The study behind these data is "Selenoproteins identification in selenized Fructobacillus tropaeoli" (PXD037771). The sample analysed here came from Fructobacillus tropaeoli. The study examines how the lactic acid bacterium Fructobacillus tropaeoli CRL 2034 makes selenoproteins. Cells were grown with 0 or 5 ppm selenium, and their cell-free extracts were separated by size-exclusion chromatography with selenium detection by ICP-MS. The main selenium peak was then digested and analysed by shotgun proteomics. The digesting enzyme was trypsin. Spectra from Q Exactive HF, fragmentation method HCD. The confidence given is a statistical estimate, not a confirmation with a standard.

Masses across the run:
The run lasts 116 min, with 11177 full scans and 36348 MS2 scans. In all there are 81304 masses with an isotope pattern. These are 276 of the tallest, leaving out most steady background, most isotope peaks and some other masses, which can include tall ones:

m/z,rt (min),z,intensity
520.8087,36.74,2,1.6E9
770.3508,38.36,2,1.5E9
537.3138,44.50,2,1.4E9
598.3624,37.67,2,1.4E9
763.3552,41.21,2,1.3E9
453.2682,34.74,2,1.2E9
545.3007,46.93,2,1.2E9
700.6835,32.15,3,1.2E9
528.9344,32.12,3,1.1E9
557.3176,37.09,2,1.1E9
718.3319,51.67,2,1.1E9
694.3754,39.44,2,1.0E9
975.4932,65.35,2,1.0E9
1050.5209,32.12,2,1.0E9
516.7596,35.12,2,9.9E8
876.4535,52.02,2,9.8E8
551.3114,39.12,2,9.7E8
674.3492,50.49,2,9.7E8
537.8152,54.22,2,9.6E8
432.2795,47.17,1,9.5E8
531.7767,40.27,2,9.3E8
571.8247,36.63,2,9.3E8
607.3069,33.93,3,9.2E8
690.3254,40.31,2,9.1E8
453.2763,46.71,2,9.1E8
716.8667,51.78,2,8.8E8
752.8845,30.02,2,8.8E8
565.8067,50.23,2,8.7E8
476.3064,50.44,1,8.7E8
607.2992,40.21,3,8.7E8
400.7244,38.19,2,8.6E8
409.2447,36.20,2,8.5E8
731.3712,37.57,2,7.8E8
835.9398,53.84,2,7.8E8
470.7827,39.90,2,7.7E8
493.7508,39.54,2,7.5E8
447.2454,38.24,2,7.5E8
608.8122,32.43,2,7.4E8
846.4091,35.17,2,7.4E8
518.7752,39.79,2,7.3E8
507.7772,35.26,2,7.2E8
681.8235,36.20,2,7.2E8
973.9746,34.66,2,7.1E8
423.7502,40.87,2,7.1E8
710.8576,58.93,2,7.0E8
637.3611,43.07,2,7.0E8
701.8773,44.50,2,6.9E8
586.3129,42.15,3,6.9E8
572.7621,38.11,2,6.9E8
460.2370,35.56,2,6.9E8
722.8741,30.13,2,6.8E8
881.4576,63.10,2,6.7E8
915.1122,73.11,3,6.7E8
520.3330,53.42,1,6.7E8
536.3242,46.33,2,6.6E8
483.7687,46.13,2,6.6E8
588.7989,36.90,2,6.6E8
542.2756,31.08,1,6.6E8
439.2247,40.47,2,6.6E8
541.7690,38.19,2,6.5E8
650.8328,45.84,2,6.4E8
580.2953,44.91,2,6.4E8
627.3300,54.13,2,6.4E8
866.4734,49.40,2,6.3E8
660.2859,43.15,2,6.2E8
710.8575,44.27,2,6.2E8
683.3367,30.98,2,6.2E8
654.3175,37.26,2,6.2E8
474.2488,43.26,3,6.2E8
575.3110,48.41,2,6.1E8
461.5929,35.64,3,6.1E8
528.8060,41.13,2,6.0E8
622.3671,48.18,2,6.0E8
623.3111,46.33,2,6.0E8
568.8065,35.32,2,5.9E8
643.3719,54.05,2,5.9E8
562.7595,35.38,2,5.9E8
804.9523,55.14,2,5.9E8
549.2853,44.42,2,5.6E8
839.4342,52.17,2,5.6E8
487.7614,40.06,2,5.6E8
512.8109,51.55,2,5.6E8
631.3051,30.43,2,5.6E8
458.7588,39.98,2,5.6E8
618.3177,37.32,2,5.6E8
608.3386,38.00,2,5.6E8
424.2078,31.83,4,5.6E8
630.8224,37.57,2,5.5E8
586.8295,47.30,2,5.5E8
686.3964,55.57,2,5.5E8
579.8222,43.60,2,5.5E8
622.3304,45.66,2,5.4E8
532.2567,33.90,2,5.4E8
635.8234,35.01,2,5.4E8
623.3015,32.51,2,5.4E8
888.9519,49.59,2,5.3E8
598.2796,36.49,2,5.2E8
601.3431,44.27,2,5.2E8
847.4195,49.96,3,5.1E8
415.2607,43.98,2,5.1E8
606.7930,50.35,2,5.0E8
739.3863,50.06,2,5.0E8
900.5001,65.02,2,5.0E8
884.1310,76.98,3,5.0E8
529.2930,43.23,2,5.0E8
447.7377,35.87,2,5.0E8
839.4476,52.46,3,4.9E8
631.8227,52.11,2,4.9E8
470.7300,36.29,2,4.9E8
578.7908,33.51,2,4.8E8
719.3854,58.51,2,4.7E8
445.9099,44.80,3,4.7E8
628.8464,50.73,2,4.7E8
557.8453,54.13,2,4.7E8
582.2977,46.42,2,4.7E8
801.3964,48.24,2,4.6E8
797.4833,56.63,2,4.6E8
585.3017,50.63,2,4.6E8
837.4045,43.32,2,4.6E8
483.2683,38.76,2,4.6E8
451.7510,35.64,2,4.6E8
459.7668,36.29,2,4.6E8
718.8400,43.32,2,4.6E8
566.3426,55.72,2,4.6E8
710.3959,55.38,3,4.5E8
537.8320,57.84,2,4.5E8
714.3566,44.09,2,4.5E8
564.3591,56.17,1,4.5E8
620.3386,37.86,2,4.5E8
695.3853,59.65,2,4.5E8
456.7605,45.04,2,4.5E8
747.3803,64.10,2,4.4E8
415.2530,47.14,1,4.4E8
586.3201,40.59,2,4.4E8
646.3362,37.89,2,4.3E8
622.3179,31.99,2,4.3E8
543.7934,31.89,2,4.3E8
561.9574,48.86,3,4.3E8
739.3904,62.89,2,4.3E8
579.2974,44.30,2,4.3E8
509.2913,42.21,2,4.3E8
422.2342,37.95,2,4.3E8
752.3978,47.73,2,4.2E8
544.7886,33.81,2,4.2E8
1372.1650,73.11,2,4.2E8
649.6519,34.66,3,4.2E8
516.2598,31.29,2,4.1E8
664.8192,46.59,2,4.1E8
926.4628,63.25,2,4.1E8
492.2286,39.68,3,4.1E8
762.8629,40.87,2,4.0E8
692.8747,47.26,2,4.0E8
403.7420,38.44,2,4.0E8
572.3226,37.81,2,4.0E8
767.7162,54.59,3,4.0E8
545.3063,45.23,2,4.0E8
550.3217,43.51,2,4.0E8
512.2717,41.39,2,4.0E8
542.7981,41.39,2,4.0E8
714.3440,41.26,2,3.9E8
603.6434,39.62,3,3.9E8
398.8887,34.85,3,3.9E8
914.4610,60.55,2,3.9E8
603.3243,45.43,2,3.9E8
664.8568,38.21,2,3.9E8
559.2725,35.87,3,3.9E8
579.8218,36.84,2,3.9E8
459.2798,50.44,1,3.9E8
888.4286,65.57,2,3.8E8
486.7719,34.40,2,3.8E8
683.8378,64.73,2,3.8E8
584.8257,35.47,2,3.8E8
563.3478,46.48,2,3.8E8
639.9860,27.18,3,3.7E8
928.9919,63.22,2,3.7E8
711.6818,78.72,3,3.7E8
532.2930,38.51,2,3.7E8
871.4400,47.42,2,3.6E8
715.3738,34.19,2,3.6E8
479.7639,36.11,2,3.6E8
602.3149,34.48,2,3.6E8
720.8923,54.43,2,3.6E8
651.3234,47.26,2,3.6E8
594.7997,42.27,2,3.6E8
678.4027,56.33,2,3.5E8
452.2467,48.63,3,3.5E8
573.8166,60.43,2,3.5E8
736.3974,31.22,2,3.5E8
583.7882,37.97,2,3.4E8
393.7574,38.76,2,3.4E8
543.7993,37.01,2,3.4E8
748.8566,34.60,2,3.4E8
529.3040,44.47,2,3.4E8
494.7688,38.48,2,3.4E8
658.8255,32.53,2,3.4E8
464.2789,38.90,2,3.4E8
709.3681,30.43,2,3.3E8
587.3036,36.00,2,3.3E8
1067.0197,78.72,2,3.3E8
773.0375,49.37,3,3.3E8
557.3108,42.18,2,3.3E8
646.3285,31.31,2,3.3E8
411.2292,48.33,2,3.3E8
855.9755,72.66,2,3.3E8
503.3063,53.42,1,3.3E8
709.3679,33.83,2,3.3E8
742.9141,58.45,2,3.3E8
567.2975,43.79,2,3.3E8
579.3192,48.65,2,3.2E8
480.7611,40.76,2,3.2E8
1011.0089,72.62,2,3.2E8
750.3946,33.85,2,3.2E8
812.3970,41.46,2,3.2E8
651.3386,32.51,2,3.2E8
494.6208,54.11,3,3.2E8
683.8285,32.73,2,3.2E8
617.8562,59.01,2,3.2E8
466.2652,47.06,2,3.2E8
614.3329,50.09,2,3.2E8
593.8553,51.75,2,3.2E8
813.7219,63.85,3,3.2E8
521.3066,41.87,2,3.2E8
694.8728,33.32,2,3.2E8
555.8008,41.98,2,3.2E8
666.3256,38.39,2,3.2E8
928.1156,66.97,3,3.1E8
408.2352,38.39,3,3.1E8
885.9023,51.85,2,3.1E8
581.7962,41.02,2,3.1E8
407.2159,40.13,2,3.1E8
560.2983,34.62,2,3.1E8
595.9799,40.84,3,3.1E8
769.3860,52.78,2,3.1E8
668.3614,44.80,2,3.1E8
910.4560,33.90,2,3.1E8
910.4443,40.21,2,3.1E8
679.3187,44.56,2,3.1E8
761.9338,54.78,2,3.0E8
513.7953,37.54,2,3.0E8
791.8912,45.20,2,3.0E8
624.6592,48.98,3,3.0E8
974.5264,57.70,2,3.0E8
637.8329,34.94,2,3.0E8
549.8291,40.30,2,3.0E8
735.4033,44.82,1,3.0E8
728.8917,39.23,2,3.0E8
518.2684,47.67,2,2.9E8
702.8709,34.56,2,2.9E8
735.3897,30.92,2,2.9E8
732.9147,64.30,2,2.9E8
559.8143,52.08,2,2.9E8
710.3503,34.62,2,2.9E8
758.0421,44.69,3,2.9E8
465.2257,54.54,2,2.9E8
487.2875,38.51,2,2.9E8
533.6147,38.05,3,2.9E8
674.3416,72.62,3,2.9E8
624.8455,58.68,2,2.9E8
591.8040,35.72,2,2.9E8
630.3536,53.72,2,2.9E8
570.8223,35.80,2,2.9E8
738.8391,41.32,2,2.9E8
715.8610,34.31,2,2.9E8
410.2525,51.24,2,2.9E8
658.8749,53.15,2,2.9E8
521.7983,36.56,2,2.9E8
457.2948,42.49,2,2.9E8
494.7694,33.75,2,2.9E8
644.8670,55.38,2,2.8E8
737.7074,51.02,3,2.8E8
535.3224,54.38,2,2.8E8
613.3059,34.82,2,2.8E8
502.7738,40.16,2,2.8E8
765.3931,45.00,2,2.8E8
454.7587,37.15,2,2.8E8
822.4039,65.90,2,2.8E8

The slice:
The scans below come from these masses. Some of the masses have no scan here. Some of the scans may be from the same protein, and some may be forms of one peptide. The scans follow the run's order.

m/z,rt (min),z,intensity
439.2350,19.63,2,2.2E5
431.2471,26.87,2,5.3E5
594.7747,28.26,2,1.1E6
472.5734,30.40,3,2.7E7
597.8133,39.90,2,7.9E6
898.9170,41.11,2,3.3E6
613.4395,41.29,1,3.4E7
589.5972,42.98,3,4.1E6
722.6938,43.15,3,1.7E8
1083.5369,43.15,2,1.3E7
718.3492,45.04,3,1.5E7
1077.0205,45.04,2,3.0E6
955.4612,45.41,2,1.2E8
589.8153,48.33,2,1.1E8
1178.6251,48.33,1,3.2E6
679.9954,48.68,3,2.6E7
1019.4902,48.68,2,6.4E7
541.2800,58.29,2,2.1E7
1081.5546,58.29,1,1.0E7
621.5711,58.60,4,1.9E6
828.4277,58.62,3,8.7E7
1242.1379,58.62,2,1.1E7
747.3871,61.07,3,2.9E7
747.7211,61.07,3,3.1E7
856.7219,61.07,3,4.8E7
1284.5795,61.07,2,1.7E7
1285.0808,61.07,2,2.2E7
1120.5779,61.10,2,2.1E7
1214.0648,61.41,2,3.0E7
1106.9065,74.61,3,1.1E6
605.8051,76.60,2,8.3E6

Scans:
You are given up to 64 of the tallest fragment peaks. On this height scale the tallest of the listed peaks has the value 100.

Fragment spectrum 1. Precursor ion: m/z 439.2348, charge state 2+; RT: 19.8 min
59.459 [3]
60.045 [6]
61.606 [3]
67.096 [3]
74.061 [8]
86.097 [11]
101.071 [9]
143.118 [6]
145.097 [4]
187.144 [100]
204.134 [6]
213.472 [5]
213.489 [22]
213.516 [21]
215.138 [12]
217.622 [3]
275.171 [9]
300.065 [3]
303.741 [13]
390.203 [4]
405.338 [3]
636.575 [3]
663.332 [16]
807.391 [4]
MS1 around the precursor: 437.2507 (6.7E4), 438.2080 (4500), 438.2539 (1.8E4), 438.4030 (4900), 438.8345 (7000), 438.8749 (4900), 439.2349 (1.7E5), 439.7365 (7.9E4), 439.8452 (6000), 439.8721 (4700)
Suggested sequence: TLATTDAGK
Probability: 99%
Identified fragments: 74.061 a1 | 86.097 imm L/I | 187.144 a2 | 204.134 y2 | 215.138 b2 | 275.171 y3 | 390.203 y4 | 663.332 y7

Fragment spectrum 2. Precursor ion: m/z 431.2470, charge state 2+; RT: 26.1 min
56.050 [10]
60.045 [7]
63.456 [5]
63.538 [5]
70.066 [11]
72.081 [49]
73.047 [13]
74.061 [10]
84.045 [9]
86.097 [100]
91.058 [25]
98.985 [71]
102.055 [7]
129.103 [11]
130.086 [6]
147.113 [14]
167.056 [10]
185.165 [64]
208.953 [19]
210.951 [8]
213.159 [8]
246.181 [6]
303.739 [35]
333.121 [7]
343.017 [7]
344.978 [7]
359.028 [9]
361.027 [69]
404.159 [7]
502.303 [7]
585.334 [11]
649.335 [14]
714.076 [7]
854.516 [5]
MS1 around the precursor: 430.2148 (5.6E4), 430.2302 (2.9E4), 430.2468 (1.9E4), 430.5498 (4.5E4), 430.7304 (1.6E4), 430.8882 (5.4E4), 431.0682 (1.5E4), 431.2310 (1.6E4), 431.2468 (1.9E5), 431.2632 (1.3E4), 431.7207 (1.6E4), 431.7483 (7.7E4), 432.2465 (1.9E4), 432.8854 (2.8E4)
Suggested sequence: LVM[+15.9949]NAAVK
Probability: 70%
Identified fragments: 72.081 imm V | 86.097 imm L/I | 129.103 y1-H2O | 130.086 y1-NH3 | 147.113 y1 | 185.165 a2 | 213.159 b2 | 246.181 y2 | 333.121 internal-M[+15.9949]NA | 404.159 internal-M[+15.9949]NAA | 502.303 y5 | 585.334 y6-CH4SO | 649.335 y6

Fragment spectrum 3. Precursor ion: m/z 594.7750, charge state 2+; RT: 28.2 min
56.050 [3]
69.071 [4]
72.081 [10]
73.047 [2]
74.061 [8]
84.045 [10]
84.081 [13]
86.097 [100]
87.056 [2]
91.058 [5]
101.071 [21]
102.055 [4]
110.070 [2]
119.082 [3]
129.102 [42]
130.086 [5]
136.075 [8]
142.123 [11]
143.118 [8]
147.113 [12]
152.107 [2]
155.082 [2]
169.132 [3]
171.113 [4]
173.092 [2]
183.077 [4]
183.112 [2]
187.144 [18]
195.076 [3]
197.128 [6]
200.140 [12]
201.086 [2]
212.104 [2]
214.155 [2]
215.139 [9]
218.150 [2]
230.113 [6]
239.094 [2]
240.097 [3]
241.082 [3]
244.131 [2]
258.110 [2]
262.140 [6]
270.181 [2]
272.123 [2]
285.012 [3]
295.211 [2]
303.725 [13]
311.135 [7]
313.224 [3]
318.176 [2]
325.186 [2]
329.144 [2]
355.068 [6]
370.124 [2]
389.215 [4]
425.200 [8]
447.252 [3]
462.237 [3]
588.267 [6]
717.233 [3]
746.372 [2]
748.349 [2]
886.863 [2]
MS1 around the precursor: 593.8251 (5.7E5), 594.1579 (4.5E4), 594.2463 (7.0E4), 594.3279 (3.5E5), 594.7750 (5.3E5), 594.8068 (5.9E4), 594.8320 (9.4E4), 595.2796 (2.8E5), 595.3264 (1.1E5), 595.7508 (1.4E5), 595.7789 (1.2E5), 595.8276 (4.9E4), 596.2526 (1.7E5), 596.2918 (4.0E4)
Suggested sequence: ITQEEYYDK
Probability: 99%
Identified fragments: 74.061 imm T | 84.045 imm E-H2O | 84.081 imm K-NH3 | 86.097 imm L/I | 101.071 imm Q | 102.055 imm E | 129.102 y1-H2O | 130.086 y1-NH3 | 136.075 imm Y | 147.113 y1 | 187.144 a2 | 197.128 b2-H2O | 212.104 internal-TQ-H2O | 215.139 b2 | 230.113 internal-TQ | 240.097 internal-QE-H2O | 244.131 y2-H2O | 258.110 internal-QE | 262.140 y2 | 325.186 b3-H2O | 425.200 y3 | 588.267 y4

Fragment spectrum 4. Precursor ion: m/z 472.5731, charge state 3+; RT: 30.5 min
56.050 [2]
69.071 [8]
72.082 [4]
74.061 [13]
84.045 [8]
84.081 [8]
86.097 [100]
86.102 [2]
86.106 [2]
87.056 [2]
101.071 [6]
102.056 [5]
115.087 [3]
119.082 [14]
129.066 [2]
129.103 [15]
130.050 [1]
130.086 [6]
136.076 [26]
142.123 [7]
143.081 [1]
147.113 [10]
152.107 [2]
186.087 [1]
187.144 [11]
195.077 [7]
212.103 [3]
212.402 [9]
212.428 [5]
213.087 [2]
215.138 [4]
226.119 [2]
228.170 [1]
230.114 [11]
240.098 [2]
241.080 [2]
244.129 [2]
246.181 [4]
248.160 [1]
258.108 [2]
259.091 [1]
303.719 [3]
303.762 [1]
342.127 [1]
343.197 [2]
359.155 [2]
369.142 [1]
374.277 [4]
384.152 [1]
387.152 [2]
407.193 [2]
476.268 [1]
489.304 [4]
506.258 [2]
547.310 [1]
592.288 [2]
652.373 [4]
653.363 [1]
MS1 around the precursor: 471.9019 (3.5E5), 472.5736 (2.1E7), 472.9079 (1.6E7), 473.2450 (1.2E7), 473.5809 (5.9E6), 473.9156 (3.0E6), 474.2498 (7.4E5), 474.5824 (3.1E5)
Against scan 3, this peptide measures about 227.16 Da heavier. Shared peaks include that scan's b2 and y1. Shifted by that mass: that scan's y2 to 489.304 (y4 here), y3 to 652.373 (y5 here).
Suggested sequence: ITQEEYYDKVK
Probability: 90%
Identified fragments: 72.082 imm V | 74.061 y1++ | 84.045 imm E-H2O | 84.081 imm K-NH3 | 86.097 imm L/I | 101.071 imm Q | 102.056 imm E | 129.103 y1-H2O | 130.086 y1-NH3 | 136.076 imm Y | 147.113 y1 | 187.144 a2 | 212.103 internal-TQ-H2O | 215.138 b2 | 228.170 y2-H2O | 230.114 internal-TQ | 240.098 internal-QE-H2O | 241.080 internal-EE-H2O | 244.129 internal-DK | 246.181 y2 | 258.108 internal-QE | 259.091 internal-EE | 343.197 b3 | 359.155 internal-TQE | 369.142 internal-QEE-H2O | 374.277 y3 | 387.152 internal-QEE | 407.193 internal-YDK | 489.304 y4 | 506.258 internal-YDKV | 592.288 y9-H2O++ | 652.373 y5

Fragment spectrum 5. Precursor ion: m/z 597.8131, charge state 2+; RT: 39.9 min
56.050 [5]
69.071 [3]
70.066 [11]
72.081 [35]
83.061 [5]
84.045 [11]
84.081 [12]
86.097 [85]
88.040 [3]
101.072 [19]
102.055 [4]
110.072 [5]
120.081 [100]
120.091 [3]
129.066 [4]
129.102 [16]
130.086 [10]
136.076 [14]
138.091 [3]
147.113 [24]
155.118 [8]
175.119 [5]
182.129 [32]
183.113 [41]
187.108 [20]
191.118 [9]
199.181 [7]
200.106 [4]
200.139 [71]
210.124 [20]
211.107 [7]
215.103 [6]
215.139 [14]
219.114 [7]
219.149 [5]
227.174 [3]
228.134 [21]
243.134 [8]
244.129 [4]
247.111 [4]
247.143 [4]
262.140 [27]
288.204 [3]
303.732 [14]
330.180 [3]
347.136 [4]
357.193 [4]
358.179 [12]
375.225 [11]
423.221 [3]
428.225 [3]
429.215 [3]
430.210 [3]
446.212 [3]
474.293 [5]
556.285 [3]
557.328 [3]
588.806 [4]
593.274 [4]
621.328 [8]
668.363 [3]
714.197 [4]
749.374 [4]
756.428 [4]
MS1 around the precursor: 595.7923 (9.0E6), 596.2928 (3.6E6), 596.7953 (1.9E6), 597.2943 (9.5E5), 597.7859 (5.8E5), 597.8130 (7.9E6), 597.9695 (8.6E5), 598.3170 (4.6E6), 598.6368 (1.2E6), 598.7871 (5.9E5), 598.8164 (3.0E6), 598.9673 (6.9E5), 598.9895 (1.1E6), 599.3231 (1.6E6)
Suggested sequence: QVFAQM[+15.9949]VIDK
Probability: 99%
Identified fragments: 72.081 imm V | 84.045 imm Q-NH3 | 84.081 imm K-NH3 | 86.097 imm L/I | 88.040 imm D | 101.072 a1 | 120.081 imm F | 129.102 y1-H2O | 130.086 y1-NH3 | 147.113 y1 | 191.118 internal-FA-CO | 200.139 a2 | 210.124 b2-H2O | 211.107 b2-NH3 | 219.114 internal-FA | 219.149 internal-VF-CO | 228.134 b2 | 244.129 y2-H2O | 247.111 internal-M[+15.9949]V | 247.143 internal-VF | 262.140 y2 | 357.193 b3-H2O | 358.179 b3-NH3 | 375.225 y3 | 428.225 b4-H2O | 429.215 b4-NH3 | 474.293 y4 | 556.285 b5-H2O | 557.328 y5-CH4SO | 588.806 precursor-H2O++ | 621.328 y5 | 756.428 y7-CH4SO

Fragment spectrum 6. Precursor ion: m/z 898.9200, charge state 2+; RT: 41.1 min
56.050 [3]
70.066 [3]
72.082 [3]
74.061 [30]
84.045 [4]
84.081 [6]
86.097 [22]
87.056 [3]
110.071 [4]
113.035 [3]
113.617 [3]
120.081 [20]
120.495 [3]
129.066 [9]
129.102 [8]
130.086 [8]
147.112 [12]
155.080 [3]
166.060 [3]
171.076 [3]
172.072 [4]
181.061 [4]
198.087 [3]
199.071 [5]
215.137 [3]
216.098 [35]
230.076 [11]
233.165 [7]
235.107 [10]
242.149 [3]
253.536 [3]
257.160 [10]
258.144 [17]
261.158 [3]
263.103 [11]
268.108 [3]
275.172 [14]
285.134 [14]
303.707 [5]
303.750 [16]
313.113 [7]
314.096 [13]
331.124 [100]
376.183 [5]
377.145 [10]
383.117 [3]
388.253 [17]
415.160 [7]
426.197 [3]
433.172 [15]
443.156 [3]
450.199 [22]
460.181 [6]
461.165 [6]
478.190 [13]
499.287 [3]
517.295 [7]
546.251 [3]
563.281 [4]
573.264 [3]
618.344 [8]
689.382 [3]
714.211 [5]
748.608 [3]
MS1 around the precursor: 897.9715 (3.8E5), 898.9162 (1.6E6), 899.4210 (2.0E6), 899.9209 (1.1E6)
Suggested sequence: TNDFLSDSNNATEIQK
Probability: 99%
Identified fragments: 74.061 a1 | 84.045 imm E-H2O | 84.081 imm K-NH3 | 86.097 imm L/I | 87.056 imm N | 120.081 imm F | 129.102 y1-H2O | 130.086 y1-NH3 | 147.112 y1 | 198.087 b2-H2O | 199.071 b2-NH3 | 216.098 b2 | 230.076 internal-ND | 233.165 internal-FL-CO | 235.107 internal-DF-CO | 242.149 internal-IQ | 257.160 y2-H2O | 258.144 y2-NH3 | 261.158 internal-FL | 263.103 internal-DF | 275.172 y2 | 313.113 b3-H2O | 314.096 b3-NH3 | 331.124 b3 | 376.183 internal-DFL | 377.145 internal-NDF | 388.253 y3 | 450.199 a4 | 460.181 b4-H2O | 461.165 b4-NH3 | 478.190 b4 | 499.287 y4-H2O | 517.295 y4 | 573.264 b5-H2O | 618.344 y5 | 689.382 y6

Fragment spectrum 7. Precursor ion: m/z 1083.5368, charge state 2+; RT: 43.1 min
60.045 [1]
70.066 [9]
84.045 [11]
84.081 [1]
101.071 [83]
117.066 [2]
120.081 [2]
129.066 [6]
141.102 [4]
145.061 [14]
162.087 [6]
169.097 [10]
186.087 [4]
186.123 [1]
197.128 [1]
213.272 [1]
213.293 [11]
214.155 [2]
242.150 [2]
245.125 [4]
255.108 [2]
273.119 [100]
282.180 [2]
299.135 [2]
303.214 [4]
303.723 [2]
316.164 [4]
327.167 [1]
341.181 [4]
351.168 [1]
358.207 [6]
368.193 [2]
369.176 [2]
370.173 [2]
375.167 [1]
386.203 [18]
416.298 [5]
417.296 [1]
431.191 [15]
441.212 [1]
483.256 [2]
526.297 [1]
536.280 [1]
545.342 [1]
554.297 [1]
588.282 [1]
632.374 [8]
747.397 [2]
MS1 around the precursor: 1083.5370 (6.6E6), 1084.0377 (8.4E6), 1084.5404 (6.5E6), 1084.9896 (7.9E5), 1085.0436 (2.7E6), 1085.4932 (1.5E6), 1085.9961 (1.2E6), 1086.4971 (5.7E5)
Suggested sequence: SGQLPAFDSTNTTVDSEIRK
Probability: 99%
Identified fragments: 60.045 a1 | 70.066 imm P | 84.045 imm E-H2O | 84.081 imm K-NH3 | 101.071 imm Q | 117.066 a2 | 120.081 imm F | 141.102 internal-PA-CO | 145.061 b2 | 169.097 internal-PA | 186.087 internal-GQ | 214.155 internal-QL-CO | 242.150 internal-QL | 245.125 a3 | 255.108 b3-H2O | 273.119 b3 | 282.180 internal-LPA | 303.214 y2 | 316.164 internal-PAF | 358.207 a4 | 368.193 b4-H2O | 369.176 b4-NH3 | 386.203 b4 | 416.298 y3 | 431.191 internal-PAFD | 483.256 b5 | 526.297 a6 | 536.280 b6-H2O | 545.342 y4 | 554.297 b6 | 632.374 y5 | 747.397 y6

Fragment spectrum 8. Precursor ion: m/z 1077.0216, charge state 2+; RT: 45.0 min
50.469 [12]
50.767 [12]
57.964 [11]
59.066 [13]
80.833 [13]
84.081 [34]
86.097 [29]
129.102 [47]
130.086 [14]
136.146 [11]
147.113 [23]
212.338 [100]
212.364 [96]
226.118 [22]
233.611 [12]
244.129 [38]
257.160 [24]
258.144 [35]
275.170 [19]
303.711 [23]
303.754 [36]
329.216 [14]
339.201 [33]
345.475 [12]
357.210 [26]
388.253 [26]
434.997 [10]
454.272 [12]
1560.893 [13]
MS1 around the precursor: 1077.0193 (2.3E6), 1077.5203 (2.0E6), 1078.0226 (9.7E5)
Relative to scan 6, this peptide measures about 356.20 Da heavier. Shared peaks include that scan's y1, y2 and y3.
Suggested sequence: DKLTNDFLSDSNNATEIQK
Probability: 90%
Identified fragments: 84.081 imm K-NH3 | 86.097 imm L/I | 129.102 y1-H2O | 130.086 y1-NH3 | 147.113 y1 | 226.118 b2-H2O | 244.129 b2 | 257.160 y2-H2O | 258.144 y2-NH3 | 275.170 y2 | 329.216 a3 | 339.201 b3-H2O | 357.210 b3 | 388.253 y3

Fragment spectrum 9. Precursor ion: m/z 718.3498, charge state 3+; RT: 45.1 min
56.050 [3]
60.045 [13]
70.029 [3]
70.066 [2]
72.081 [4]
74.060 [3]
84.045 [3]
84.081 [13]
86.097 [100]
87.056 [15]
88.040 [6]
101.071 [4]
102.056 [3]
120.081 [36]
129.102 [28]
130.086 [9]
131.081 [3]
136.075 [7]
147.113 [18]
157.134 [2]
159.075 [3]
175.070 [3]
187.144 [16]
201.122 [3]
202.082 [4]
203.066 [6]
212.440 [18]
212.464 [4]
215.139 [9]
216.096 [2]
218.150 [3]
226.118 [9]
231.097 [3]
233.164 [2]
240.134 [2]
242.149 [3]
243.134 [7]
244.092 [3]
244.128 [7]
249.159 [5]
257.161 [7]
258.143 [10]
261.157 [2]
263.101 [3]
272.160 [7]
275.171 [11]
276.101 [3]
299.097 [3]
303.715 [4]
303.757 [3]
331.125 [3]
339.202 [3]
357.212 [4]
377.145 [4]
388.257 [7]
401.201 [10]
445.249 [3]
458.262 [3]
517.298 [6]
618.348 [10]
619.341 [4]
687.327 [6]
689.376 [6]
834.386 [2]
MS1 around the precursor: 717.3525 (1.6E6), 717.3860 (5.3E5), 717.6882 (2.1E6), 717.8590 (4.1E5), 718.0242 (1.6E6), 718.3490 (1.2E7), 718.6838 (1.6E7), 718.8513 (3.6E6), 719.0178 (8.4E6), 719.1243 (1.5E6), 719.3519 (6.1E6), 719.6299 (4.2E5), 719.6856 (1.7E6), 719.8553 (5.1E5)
Same neutral mass as scan 8, in a different charge state and at about the same time. Shared peaks include scan 8's b2, b3, y1, y2 and y3.
Suggested sequence: DKLTNDFLSDSNNATEIQK
Probability: 99%
Identified fragments: 60.045 imm S | 74.060 y1++ | 84.045 imm E-H2O | 84.081 imm K-NH3 | 86.097 imm L/I | 87.056 imm N | 88.040 a1 | 101.071 imm Q | 102.056 imm E | 120.081 imm F | 129.102 y1-H2O | 130.086 y1-NH3 | 147.113 y1 | 175.070 internal-SD-CO | 187.144 internal-LT-CO | 201.122 internal-LS | 202.082 internal-SN | 203.066 internal-SD | 215.139 internal-LT | 216.096 internal-TN | 226.118 b2-H2O | 231.097 internal-TE | 233.164 internal-FL-CO | 242.149 internal-IQ | 243.134 internal-EI | 244.128 b2 | 257.161 y2-H2O | 258.143 y2-NH3 | 261.157 internal-FL | 263.101 internal-DF | 275.171 y2 | 331.125 internal-TND | 339.202 b3-H2O | 357.212 b3 | 377.145 internal-NDF | 388.257 y3 | 458.262 b4 | 517.298 y4 | 618.348 y5 | 687.327 b6 | 689.376 y6 | 834.386 b7

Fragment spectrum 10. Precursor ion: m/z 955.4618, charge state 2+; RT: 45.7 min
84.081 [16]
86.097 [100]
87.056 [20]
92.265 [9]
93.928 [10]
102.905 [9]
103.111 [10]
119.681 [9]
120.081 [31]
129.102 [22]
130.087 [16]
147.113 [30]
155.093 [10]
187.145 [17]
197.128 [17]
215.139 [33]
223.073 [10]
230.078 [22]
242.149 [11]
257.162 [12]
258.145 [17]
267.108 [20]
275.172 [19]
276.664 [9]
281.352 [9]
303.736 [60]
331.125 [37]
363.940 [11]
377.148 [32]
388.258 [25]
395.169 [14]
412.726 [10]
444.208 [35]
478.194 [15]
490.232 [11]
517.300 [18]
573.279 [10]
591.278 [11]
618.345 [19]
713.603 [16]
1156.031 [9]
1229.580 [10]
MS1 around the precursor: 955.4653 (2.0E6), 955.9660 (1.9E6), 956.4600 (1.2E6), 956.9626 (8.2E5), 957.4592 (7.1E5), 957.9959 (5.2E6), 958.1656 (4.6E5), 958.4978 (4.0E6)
Against scan 6, this peptide measures about 113.08 Da heavier. Shared peaks include scan 6's y1, y2, y3, y4 and y5. Moved by the same mass: scan 6's b3 to 444.208 (b4 here), b4 to 591.278 (b5 here).
Suggested sequence: LTNDFLSDSNNATEIQK
Probability: 99%
Identified fragments: 84.081 imm K-NH3 | 86.097 imm L/I | 87.056 imm N | 120.081 imm F | 129.102 y1-H2O | 130.087 y1-NH3 | 147.113 y1 | 187.145 a2 | 197.128 b2-H2O | 215.139 b2 | 230.078 internal-ND | 242.149 internal-IQ | 257.162 y2-H2O | 258.145 y2-NH3 | 275.172 y2 | 331.125 internal-TND | 377.148 internal-NDF | 388.258 y3 | 444.208 b4 | 478.194 internal-TNDF | 490.232 internal-NDFL | 517.300 y4 | 591.278 b5 | 618.345 y5

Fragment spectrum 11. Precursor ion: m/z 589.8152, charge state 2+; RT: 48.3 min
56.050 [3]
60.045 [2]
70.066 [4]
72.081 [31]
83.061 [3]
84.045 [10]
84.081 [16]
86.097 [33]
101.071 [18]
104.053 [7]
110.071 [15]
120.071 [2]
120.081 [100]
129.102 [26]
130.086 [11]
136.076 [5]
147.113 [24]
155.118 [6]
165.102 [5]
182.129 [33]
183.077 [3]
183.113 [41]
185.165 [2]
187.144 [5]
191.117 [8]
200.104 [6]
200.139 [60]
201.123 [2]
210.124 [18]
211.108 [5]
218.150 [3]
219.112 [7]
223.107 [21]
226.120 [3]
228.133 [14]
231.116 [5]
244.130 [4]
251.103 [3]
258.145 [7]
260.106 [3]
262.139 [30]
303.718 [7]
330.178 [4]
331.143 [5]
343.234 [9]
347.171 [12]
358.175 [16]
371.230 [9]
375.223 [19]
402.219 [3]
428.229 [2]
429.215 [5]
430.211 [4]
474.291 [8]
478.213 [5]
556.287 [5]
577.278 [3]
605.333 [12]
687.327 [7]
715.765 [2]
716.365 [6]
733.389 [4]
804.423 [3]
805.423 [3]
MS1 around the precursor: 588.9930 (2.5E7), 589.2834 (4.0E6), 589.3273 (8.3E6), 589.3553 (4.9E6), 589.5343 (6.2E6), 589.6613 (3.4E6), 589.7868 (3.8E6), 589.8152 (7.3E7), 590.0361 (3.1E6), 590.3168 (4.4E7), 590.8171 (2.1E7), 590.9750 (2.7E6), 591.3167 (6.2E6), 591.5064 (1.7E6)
Against scan 5, this peptide measures about 16.00 Da lighter. The peaks in common include that scan's b2, y1, y2, y3 and y4. Shifted by that mass: scan 5's y5 to 605.333.
Suggested sequence: QVFAQMVIDK
Probability: 99%
Identified fragments: 72.081 imm V | 84.045 imm Q-NH3 | 84.081 imm K-NH3 | 86.097 imm L/I | 101.071 a1 | 104.053 imm M | 120.081 imm F | 129.102 y1-H2O | 130.086 y1-NH3 | 147.113 y1 | 191.117 internal-FA-CO | 200.104 internal-AQ | 200.139 a2 | 210.124 b2-H2O | 211.108 b2-NH3 | 219.112 internal-FA | 228.133 b2 | 231.116 internal-MV | 244.130 y2-H2O | 260.106 internal-QM | 262.139 y2 | 331.143 internal-AQM | 347.171 internal-FAQ | 358.175 b3-NH3 | 375.223 y3 | 428.229 b4-H2O | 429.215 b4-NH3 | 430.211 internal-AQMV | 474.291 y4 | 478.213 internal-FAQM | 556.287 b5-H2O | 605.333 y5 | 687.327 b6-H2O | 716.365 y6-NH3 | 733.389 y6

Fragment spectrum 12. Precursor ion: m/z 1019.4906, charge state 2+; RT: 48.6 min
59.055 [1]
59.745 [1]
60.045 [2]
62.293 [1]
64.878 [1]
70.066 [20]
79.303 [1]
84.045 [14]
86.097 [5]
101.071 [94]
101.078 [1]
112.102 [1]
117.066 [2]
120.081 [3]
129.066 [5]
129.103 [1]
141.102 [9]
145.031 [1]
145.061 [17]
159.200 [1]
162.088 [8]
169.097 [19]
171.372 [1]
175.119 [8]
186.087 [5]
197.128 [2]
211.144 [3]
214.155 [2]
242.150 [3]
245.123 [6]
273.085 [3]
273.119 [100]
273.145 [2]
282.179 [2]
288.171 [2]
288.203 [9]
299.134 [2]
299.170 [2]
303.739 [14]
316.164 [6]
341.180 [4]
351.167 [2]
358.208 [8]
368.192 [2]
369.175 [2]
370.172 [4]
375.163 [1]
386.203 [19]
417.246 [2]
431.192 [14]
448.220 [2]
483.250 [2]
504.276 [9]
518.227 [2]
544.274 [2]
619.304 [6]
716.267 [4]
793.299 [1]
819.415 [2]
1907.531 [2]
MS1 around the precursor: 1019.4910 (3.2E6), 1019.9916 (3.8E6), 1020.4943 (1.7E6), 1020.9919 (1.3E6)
Relative to scan 7, this peptide measures about 128.09 Da lighter. Recurring here: scan 7's b2, b3, b4 and b5. Shifted by that mass: scan 7's y2 to 175.119 (y1 here), y3 to 288.203 (y2 here), y4 to 417.246 (y3 here), y5 to 504.276 (y4 here), y6 to 619.304 (y5 here).
Suggested sequence: SGQLPAFDSTNTTVDSEIR
Probability: 99%
Identified fragments: 60.045 a1 | 70.066 imm P | 84.045 imm E-H2O | 86.097 imm L/I | 101.071 imm Q | 117.066 a2 | 120.081 imm F | 141.102 internal-PA-CO | 145.061 b2 | 169.097 internal-PA | 175.119 y1 | 186.087 internal-GQ | 211.144 internal-LP | 214.155 internal-QL-CO | 242.150 internal-QL | 245.123 a3 | 273.119 b3 | 282.179 internal-LPA | 288.203 y2 | 299.170 internal-GQL | 316.164 internal-PAF | 358.208 a4 | 368.192 b4-H2O | 369.175 b4-NH3 | 386.203 b4 | 417.246 y3 | 431.192 internal-PAFD | 483.250 b5 | 504.276 y4 | 518.227 internal-PAFDS | 619.304 y5 | 819.415 y7

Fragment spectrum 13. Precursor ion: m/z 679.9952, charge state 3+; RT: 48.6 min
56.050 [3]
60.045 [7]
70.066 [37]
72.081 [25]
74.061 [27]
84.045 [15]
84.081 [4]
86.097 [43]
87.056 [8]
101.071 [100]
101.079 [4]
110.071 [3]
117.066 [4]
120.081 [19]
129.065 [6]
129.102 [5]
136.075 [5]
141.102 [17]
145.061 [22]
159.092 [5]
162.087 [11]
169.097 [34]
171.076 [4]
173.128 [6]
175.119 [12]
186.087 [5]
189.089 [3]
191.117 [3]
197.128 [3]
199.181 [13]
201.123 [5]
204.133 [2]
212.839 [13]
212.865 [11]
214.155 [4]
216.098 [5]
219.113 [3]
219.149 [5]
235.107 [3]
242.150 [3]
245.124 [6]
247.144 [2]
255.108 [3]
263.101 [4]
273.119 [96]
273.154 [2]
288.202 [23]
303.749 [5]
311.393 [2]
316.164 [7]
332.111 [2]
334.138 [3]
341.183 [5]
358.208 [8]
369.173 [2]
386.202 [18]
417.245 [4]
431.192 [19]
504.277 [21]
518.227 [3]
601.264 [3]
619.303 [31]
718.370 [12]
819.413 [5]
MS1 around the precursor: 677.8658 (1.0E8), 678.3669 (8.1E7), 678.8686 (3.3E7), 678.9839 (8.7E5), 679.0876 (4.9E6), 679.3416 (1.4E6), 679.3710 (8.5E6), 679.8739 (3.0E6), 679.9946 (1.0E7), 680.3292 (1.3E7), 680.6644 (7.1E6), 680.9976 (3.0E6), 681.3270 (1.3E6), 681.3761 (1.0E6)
Same neutral mass as scan 12, in a different charge state and at about the same time. Shared peaks include that scan's b3, b4, y1, y2, y3, y4, y5 and y7.
Suggested sequence: SGQLPAFDSTNTTVDSEIR
Probability: 99%
Identified fragments: 60.045 a1 | 70.066 imm P | 72.081 imm V | 74.061 imm T | 84.045 imm E-H2O | 86.097 imm L/I | 87.056 imm N | 101.071 imm Q | 117.066 a2 | 120.081 imm F | 141.102 internal-PA-CO | 145.061 b2 | 169.097 internal-PA | 171.076 internal-ST-H2O | 173.128 internal-TV-CO | 175.119 y1 | 186.087 internal-GQ | 189.089 internal-ST | 191.117 internal-AF-CO | 201.123 internal-TV | 214.155 internal-QL-CO | 216.098 internal-TN | 219.113 internal-AF | 235.107 internal-FD-CO | 242.150 internal-QL | 245.124 a3 | 255.108 b3-H2O | 263.101 internal-FD | 273.119 b3 | 288.202 y2 | 316.164 internal-PAF | 332.111 internal-DSE | 334.138 internal-AFD | 358.208 a4 | 369.173 b4-NH3 | 386.202 b4 | 417.245 y3 | 431.192 internal-PAFD | 504.277 y4 | 518.227 internal-PAFDS | 619.303 y5 | 718.370 y6 | 819.413 y7

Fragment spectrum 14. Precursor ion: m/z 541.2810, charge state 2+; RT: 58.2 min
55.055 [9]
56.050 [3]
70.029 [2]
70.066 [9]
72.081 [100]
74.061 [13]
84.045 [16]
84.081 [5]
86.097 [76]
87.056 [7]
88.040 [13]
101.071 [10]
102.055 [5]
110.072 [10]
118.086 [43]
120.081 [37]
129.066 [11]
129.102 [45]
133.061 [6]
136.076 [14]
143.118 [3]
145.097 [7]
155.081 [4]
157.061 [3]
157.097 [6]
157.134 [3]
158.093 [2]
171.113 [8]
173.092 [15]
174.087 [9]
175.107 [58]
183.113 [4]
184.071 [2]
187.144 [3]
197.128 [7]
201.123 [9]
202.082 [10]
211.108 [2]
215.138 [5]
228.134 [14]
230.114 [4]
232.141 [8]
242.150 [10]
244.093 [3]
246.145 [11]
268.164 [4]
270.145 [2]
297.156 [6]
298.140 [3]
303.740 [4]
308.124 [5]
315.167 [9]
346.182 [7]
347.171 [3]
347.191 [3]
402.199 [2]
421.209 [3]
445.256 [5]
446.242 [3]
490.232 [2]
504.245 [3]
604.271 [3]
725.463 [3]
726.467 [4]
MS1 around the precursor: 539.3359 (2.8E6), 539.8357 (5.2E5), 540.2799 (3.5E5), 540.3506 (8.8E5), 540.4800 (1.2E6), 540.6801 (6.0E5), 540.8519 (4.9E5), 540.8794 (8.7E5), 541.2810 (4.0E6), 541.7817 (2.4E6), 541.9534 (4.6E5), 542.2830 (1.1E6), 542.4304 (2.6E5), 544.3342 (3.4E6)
Suggested sequence: NSLSGYLTAGV
Probability: 99%
Identified fragments: 72.081 imm V | 74.061 imm T | 86.097 imm L/I | 87.056 a1 | 101.071 internal-AG-CO | 118.086 y1 | 129.066 internal-AG | 136.076 imm Y | 145.097 internal-TA-CO | 155.081 internal-TA-H2O | 157.097 y2-H2O | 173.092 internal-TA | 174.087 a2 | 175.107 y2 | 183.113 internal-SL-H2O | 184.071 b2-H2O | 187.144 internal-LT-CO | 197.128 internal-LT-H2O | 201.123 internal-SL | 202.082 b2 | 215.138 internal-LT | 228.134 y3-H2O | 230.114 internal-TAG | 246.145 y3 | 297.156 b3-H2O | 298.140 b3-NH3 | 308.124 internal-SGY | 315.167 b3 | 347.191 y4 | 402.199 b4 | 421.209 internal-LSGY | 604.271 b6-H2O

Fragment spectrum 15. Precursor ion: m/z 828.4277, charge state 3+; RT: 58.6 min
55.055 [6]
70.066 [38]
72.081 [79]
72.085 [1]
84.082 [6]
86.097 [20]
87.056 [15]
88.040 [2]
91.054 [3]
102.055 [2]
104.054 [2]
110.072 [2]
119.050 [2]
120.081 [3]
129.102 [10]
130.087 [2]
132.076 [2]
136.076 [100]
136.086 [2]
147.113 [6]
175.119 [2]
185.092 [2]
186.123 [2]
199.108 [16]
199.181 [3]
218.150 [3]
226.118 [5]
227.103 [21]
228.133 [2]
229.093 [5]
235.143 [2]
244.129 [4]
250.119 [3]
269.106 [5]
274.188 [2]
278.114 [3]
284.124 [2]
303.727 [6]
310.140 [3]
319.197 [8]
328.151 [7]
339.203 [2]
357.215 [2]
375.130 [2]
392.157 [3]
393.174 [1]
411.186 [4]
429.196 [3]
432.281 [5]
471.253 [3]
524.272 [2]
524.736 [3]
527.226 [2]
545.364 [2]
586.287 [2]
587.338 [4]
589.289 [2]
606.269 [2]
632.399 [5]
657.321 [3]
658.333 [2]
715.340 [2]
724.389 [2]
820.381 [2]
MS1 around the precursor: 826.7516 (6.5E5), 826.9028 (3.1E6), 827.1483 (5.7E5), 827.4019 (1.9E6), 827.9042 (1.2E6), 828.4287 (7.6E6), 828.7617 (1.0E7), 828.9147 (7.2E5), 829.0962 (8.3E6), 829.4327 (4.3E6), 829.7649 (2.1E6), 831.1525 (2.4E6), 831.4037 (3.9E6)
Suggested sequence: DKLNDAYNNYVPETTISLITAK
Probability: 99%
Identified fragments: 70.066 imm P | 72.081 imm V | 84.082 imm K-NH3 | 86.097 imm L/I | 87.056 imm N | 88.040 a1 | 102.055 imm E | 129.102 y1-H2O | 130.087 y1-NH3 | 136.076 imm Y | 147.113 y1 | 218.150 y2 | 226.118 b2-H2O | 227.103 b2-NH3 | 228.133 internal-LN | 229.093 internal-NN | 244.129 b2 | 250.119 internal-YN-CO | 278.114 internal-YN | 310.140 internal-PET-H2O | 319.197 y3 | 328.151 internal-PET | 339.203 b3-H2O | 357.215 b3 | 392.157 internal-YNN | 429.196 internal-PETT | 432.281 y4 | 471.253 b4 | 524.736 b9++ | 545.364 y5 | 586.287 b5 | 587.338 y11++ | 606.269 b10++ | 632.399 y6 | 657.321 b6 | 820.381 b7

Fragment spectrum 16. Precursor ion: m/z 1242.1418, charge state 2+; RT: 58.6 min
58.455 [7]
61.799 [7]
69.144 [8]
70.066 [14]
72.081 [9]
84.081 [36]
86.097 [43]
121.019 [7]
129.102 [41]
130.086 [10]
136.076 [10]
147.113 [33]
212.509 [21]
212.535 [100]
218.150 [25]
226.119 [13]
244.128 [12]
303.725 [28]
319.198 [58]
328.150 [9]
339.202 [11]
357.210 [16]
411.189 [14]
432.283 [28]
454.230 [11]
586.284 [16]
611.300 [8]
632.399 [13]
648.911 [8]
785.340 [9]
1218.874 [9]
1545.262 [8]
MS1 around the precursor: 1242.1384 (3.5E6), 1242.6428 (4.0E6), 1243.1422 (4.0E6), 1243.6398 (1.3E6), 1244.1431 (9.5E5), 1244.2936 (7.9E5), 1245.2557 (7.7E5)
Same neutral mass as scan 15, in a different charge state and at about the same time. The peaks in common include scan 15's b2, b3, b5, y1, y2, y3, y4 and y6.
Suggested sequence: DKLNDAYNNYVPETTISLITAK
Probability: 90%
Identified fragments: 70.066 imm P | 72.081 imm V | 84.081 imm K-NH3 | 86.097 imm L/I | 129.102 y1-H2O | 130.086 y1-NH3 | 136.076 imm Y | 147.113 y1 | 218.150 y2 | 226.119 b2-H2O | 244.128 b2 | 319.198 y3 | 328.150 internal-PET | 339.202 b3-H2O | 357.210 b3 | 432.283 y4 | 454.230 b4-NH3 | 586.284 b5 | 632.399 y6

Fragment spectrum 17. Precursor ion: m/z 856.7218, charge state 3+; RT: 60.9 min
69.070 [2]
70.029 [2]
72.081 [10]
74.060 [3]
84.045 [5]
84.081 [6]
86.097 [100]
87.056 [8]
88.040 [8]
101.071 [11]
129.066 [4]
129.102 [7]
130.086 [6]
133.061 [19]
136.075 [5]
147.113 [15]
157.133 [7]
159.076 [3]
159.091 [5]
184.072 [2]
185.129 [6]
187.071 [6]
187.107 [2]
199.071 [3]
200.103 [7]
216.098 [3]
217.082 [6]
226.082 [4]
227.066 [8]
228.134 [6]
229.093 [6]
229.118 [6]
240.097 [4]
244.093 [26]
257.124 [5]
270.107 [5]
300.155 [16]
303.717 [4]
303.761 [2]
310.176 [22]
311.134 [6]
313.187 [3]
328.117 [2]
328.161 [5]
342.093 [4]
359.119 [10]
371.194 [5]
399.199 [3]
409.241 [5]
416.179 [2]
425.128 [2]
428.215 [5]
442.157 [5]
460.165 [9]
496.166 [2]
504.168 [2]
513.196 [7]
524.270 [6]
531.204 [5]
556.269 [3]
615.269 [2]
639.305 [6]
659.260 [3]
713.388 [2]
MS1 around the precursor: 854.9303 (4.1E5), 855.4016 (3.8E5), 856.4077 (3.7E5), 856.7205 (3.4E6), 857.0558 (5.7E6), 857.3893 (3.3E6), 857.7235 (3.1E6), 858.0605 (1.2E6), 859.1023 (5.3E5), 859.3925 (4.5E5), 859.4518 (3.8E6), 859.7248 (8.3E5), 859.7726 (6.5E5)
Suggested sequence: DQDTAQQAIDALNNGTSWDDVYK
Probability: 90%
Identified fragments: 72.081 imm V | 74.060 y1++ | 84.045 imm Q-NH3 | 84.081 imm K-NH3 | 86.097 imm L/I | 87.056 imm N | 88.040 a1 | 101.071 imm Q | 129.102 y1-H2O | 130.086 y1-NH3 | 136.075 imm Y | 147.113 y1 | 157.133 internal-AI-CO | 159.076 internal-GT | 159.091 imm W | 185.129 internal-AI | 187.071 internal-DA | 199.071 internal-DT-H2O | 200.103 internal-AQ | 216.098 a2 | 217.082 internal-DT | 226.082 b2-H2O | 227.066 b2-NH3 | 228.134 internal-LN | 229.093 internal-NN | 229.118 internal-ID | 244.093 b2 | 257.124 internal-QQ | 300.155 internal-AID | 310.176 y2 | 313.187 internal-QAI | 328.161 internal-AQQ | 342.093 b3-NH3 | 359.119 b3 | 371.194 internal-AIDA | 399.199 internal-AQQA | 409.241 y3 | 416.179 internal-QDTA | 428.215 internal-QAID | 442.157 b4-H2O | 460.165 b4 | 504.168 internal-SWDD | 513.196 b5-H2O | 524.270 y4 | 531.204 b5 | 639.305 y5 | 659.260 b6

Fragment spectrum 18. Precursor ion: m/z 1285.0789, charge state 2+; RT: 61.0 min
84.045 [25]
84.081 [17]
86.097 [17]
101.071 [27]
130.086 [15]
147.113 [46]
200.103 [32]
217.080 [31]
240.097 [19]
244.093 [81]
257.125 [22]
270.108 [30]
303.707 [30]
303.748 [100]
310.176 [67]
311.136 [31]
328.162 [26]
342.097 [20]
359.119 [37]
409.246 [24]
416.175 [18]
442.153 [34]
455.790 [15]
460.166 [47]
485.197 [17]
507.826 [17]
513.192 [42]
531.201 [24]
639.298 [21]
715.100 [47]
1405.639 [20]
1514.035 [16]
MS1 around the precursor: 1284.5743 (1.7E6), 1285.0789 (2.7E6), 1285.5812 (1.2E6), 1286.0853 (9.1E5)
Suggested sequence: DQDTAQQAIDALNNGTSWDDVYK picked at isotope +1
Probability: 85%
Identified fragments: 84.045 imm Q-NH3 | 84.081 imm K-NH3 | 86.097 imm L/I | 101.071 imm Q | 130.086 y1-NH3 | 147.113 y1 | 200.103 internal-AQ | 217.080 internal-DT | 244.093 b2 | 257.125 internal-QQ | 310.176 y2 | 328.162 internal-AQQ | 359.119 b3 | 409.246 y3 | 416.175 internal-QDTA | 442.153 b4-H2O | 460.166 b4 | 513.192 b5-H2O | 531.201 b5 | 639.298 y5

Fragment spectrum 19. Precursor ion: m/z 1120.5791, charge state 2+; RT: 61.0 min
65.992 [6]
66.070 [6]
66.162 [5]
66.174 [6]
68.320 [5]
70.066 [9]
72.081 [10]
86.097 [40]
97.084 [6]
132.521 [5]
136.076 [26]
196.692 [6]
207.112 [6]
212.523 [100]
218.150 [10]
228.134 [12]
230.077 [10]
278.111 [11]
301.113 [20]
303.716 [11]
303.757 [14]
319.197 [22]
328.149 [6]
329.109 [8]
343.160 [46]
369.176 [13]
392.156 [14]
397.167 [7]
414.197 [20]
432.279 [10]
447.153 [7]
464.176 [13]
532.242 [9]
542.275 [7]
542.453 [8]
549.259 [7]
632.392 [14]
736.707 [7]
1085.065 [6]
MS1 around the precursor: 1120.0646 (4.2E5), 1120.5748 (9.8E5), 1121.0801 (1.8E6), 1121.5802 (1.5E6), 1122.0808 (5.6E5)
Relative to scan 15, the neutral mass is about 243.12 Da lighter. Recurring here: scan 15's y2, y3, y4 and y6. Shifted by that mass: that scan's b4 to 228.134 (b2 here), b5 to 343.160 (b3 here), b6 to 414.197 (b4 here).
Suggested sequence: LNDAYNNYVPETTISLITAK
Probability: 90%
Identified fragments: 70.066 imm P | 72.081 imm V | 86.097 imm L/I | 136.076 imm Y | 218.150 y2 | 228.134 b2 | 230.077 internal-ND | 278.111 internal-YN | 301.113 internal-NDA | 319.197 y3 | 328.149 internal-PET | 343.160 b3 | 392.156 internal-YNN | 397.167 b4-NH3 | 414.197 b4 | 432.279 y4 | 464.176 internal-NDAY | 632.392 y6

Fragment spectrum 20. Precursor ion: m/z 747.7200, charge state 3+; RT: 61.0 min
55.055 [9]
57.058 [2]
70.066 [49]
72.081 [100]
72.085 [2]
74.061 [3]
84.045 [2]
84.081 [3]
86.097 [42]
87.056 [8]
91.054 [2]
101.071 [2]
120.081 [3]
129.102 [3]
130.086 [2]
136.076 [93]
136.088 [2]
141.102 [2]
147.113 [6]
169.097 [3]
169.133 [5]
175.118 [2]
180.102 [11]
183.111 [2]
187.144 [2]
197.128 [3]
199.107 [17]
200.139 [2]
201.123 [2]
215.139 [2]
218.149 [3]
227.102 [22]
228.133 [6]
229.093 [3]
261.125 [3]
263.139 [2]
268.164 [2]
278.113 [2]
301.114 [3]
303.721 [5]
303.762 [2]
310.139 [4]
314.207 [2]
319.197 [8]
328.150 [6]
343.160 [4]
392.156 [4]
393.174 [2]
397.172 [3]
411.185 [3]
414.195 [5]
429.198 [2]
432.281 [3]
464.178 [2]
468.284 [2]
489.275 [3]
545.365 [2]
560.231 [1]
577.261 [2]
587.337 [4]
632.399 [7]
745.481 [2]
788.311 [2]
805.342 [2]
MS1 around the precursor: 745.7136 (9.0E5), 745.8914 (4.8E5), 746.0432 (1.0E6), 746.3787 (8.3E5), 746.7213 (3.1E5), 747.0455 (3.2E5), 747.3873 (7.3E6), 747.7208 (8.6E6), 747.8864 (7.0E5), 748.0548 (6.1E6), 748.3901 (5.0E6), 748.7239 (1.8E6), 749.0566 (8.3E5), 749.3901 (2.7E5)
Suggested sequence: LNDAYNNYVPETTISLITAK picked at isotope +1
Probability: 99%
Identified fragments: 70.066 imm P | 72.081 imm V | 74.061 y1++ | 84.045 imm E-H2O | 84.081 imm K-NH3 | 86.097 imm L/I | 87.056 imm N | 129.102 y1-H2O | 130.086 y1-NH3 | 136.076 imm Y | 147.113 y1 | 169.133 internal-VP-CO | 187.144 internal-TI-CO | 197.128 internal-VP | 199.107 internal-PE-CO | 200.139 a2 | 201.123 y2-NH3 | 215.139 internal-TI | 218.149 y2 | 227.102 internal-PE | 228.133 b2 | 229.093 internal-NN | 263.139 internal-YV | 278.113 internal-YN | 301.114 internal-NDA | 310.139 internal-PET-H2O | 314.207 internal-ISL | 319.197 y3 | 328.150 internal-PET | 343.160 b3 | 392.156 internal-YNN | 397.172 b4-NH3 | 414.195 b4 | 429.198 internal-PETT | 432.281 y4 | 464.178 internal-NDAY | 545.365 y5 | 560.231 b5-NH3 | 577.261 b5 | 587.337 y11++ | 632.399 y6 | 745.481 y7 | 788.311 b7-NH3 | 805.342 b7

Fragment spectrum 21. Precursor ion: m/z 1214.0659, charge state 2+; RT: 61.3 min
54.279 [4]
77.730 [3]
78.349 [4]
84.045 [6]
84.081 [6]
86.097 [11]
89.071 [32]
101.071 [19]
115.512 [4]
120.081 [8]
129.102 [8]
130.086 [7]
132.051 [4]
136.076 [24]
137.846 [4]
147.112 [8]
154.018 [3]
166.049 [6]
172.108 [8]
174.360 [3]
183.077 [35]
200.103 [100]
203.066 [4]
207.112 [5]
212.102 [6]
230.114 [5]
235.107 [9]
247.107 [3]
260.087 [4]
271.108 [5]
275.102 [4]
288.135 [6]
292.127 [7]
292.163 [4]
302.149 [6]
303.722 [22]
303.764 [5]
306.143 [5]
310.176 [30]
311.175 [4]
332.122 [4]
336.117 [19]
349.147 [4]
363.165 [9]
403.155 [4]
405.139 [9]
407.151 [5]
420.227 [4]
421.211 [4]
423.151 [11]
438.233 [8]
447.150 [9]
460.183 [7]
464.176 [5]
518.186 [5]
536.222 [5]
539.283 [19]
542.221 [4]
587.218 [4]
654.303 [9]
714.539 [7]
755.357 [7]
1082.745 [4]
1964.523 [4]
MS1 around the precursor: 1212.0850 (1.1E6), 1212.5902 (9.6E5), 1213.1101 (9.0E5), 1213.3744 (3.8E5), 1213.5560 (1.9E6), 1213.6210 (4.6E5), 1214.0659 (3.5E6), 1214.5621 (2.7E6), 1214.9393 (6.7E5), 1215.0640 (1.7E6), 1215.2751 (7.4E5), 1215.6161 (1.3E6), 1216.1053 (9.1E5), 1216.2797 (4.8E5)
Suggested sequence: AQYGDSFATMLTQSGLTDTQYK picked at isotope +1
Probability: 90%
Identified fragments: 84.045 imm Q-NH3 | 84.081 imm K-NH3 | 86.097 imm L/I | 101.071 imm Q | 120.081 imm F | 129.102 y1-H2O | 130.086 y1-NH3 | 136.076 imm Y | 147.112 y1 | 172.108 a2 | 183.077 b2-NH3 | 200.103 b2 | 203.066 internal-DS | 207.112 internal-SF-CO | 212.102 internal-TQ-H2O | 230.114 internal-TQ | 235.107 internal-SF | 260.087 internal-GDS | 288.135 internal-SFA-H2O | 292.127 internal-QY | 292.163 y2-H2O | 306.143 internal-SFA | 310.176 y2 | 336.117 internal-YGD | 363.165 b3 | 421.211 y3-NH3 | 423.151 internal-YGDS | 438.233 y3 | 464.176 internal-QYGD | 518.186 b5-NH3 | 539.283 y4 | 654.303 y5 | 755.357 y6

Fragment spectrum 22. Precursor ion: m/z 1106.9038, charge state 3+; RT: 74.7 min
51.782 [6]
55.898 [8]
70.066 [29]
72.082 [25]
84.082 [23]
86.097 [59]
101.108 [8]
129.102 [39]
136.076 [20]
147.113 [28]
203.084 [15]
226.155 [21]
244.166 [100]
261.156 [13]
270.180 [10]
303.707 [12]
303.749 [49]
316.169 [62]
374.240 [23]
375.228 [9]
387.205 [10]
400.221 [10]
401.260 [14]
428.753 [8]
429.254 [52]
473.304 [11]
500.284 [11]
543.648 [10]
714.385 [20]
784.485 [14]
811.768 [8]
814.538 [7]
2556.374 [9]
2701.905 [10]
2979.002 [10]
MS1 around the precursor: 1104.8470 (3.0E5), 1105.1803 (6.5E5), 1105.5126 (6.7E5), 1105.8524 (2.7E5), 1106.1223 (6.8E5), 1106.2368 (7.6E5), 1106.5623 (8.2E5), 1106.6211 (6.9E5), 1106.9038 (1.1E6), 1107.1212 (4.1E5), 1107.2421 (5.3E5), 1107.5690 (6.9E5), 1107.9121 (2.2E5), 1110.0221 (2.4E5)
Suggested sequence: unassigned

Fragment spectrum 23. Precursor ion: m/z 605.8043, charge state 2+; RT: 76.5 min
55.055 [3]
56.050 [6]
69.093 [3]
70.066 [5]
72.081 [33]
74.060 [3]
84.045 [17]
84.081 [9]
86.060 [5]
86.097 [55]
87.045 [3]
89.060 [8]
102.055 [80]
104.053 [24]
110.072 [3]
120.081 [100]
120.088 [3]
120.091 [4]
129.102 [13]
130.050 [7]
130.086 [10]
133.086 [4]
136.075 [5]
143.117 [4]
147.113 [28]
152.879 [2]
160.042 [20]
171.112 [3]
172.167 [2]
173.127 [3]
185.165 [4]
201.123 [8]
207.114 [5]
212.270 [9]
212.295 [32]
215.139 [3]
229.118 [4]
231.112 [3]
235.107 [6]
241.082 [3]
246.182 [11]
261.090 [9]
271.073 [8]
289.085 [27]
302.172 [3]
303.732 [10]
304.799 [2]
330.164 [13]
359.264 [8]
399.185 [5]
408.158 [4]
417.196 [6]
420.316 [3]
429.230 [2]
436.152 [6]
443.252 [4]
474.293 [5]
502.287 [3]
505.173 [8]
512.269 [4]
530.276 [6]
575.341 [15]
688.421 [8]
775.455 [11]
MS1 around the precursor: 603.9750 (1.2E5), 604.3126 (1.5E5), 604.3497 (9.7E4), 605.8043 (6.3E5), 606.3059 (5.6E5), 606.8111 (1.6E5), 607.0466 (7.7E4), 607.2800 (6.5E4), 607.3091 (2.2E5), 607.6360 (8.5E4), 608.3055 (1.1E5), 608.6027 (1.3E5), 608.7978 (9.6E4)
Suggested sequence: unassigned

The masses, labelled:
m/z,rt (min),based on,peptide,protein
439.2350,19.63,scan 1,TLATTDAGK,prsA
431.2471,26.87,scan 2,LVM[+15.9949]NAAVK (uncertain),"prsA, if the peptide is right"
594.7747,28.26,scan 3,ITQEEYYDK,prsA
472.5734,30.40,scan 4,ITQEEYYDKVK,prsA
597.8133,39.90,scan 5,QVFAQM[+15.9949]VIDK,prsA
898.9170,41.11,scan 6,TNDFLSDSNNATEIQK,prsA
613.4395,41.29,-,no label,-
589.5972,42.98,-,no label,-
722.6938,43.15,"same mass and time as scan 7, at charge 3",SGQLPAFDSTNTTVDSEIRK,prsA
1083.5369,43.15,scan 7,SGQLPAFDSTNTTVDSEIRK,prsA
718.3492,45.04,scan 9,DKLTNDFLSDSNNATEIQK,prsA
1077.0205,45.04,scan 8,DKLTNDFLSDSNNATEIQK,prsA
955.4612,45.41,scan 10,LTNDFLSDSNNATEIQK,prsA
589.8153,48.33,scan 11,QVFAQMVIDK,prsA
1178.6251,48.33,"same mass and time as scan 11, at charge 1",QVFAQMVIDK,prsA
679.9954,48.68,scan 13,SGQLPAFDSTNTTVDSEIR,prsA
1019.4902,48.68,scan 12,SGQLPAFDSTNTTVDSEIR,prsA
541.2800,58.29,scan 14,NSLSGYLTAGV,prsA
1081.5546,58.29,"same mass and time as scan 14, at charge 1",NSLSGYLTAGV,prsA
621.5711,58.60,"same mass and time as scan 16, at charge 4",DKLNDAYNNYVPETTISLITAK,prsA
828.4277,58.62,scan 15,DKLNDAYNNYVPETTISLITAK,prsA
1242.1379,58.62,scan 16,DKLNDAYNNYVPETTISLITAK,prsA
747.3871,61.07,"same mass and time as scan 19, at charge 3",LNDAYNNYVPETTISLITAK,prsA
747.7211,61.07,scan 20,LNDAYNNYVPETTISLITAK picked at isotope +1,prsA
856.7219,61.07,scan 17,DQDTAQQAIDALNNGTSWDDVYK,prsA
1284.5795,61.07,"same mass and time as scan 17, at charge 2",DQDTAQQAIDALNNGTSWDDVYK,prsA
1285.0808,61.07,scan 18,DQDTAQQAIDALNNGTSWDDVYK picked at isotope +1,prsA
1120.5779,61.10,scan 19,LNDAYNNYVPETTISLITAK,prsA
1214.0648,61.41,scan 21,AQYGDSFATMLTQSGLTDTQYK picked at isotope +1,prsA
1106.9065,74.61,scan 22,no label,-
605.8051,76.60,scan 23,no label,-

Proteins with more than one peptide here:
- Scans 1, 3, 4, 5, 6, 7, 8, 9, 10, 11, 12, 13, 14, 15, 16, 17, 18, 19, 20 and 21: 14 peptides of Foldase protein PrsA (prsA, A0A3F3H1Q2). These scans cover residues 28-47, 54-63, 87-108, 130-174, 186-205, 251-269 and 289-299 of its 299 residues. Scan 2 may belong here too.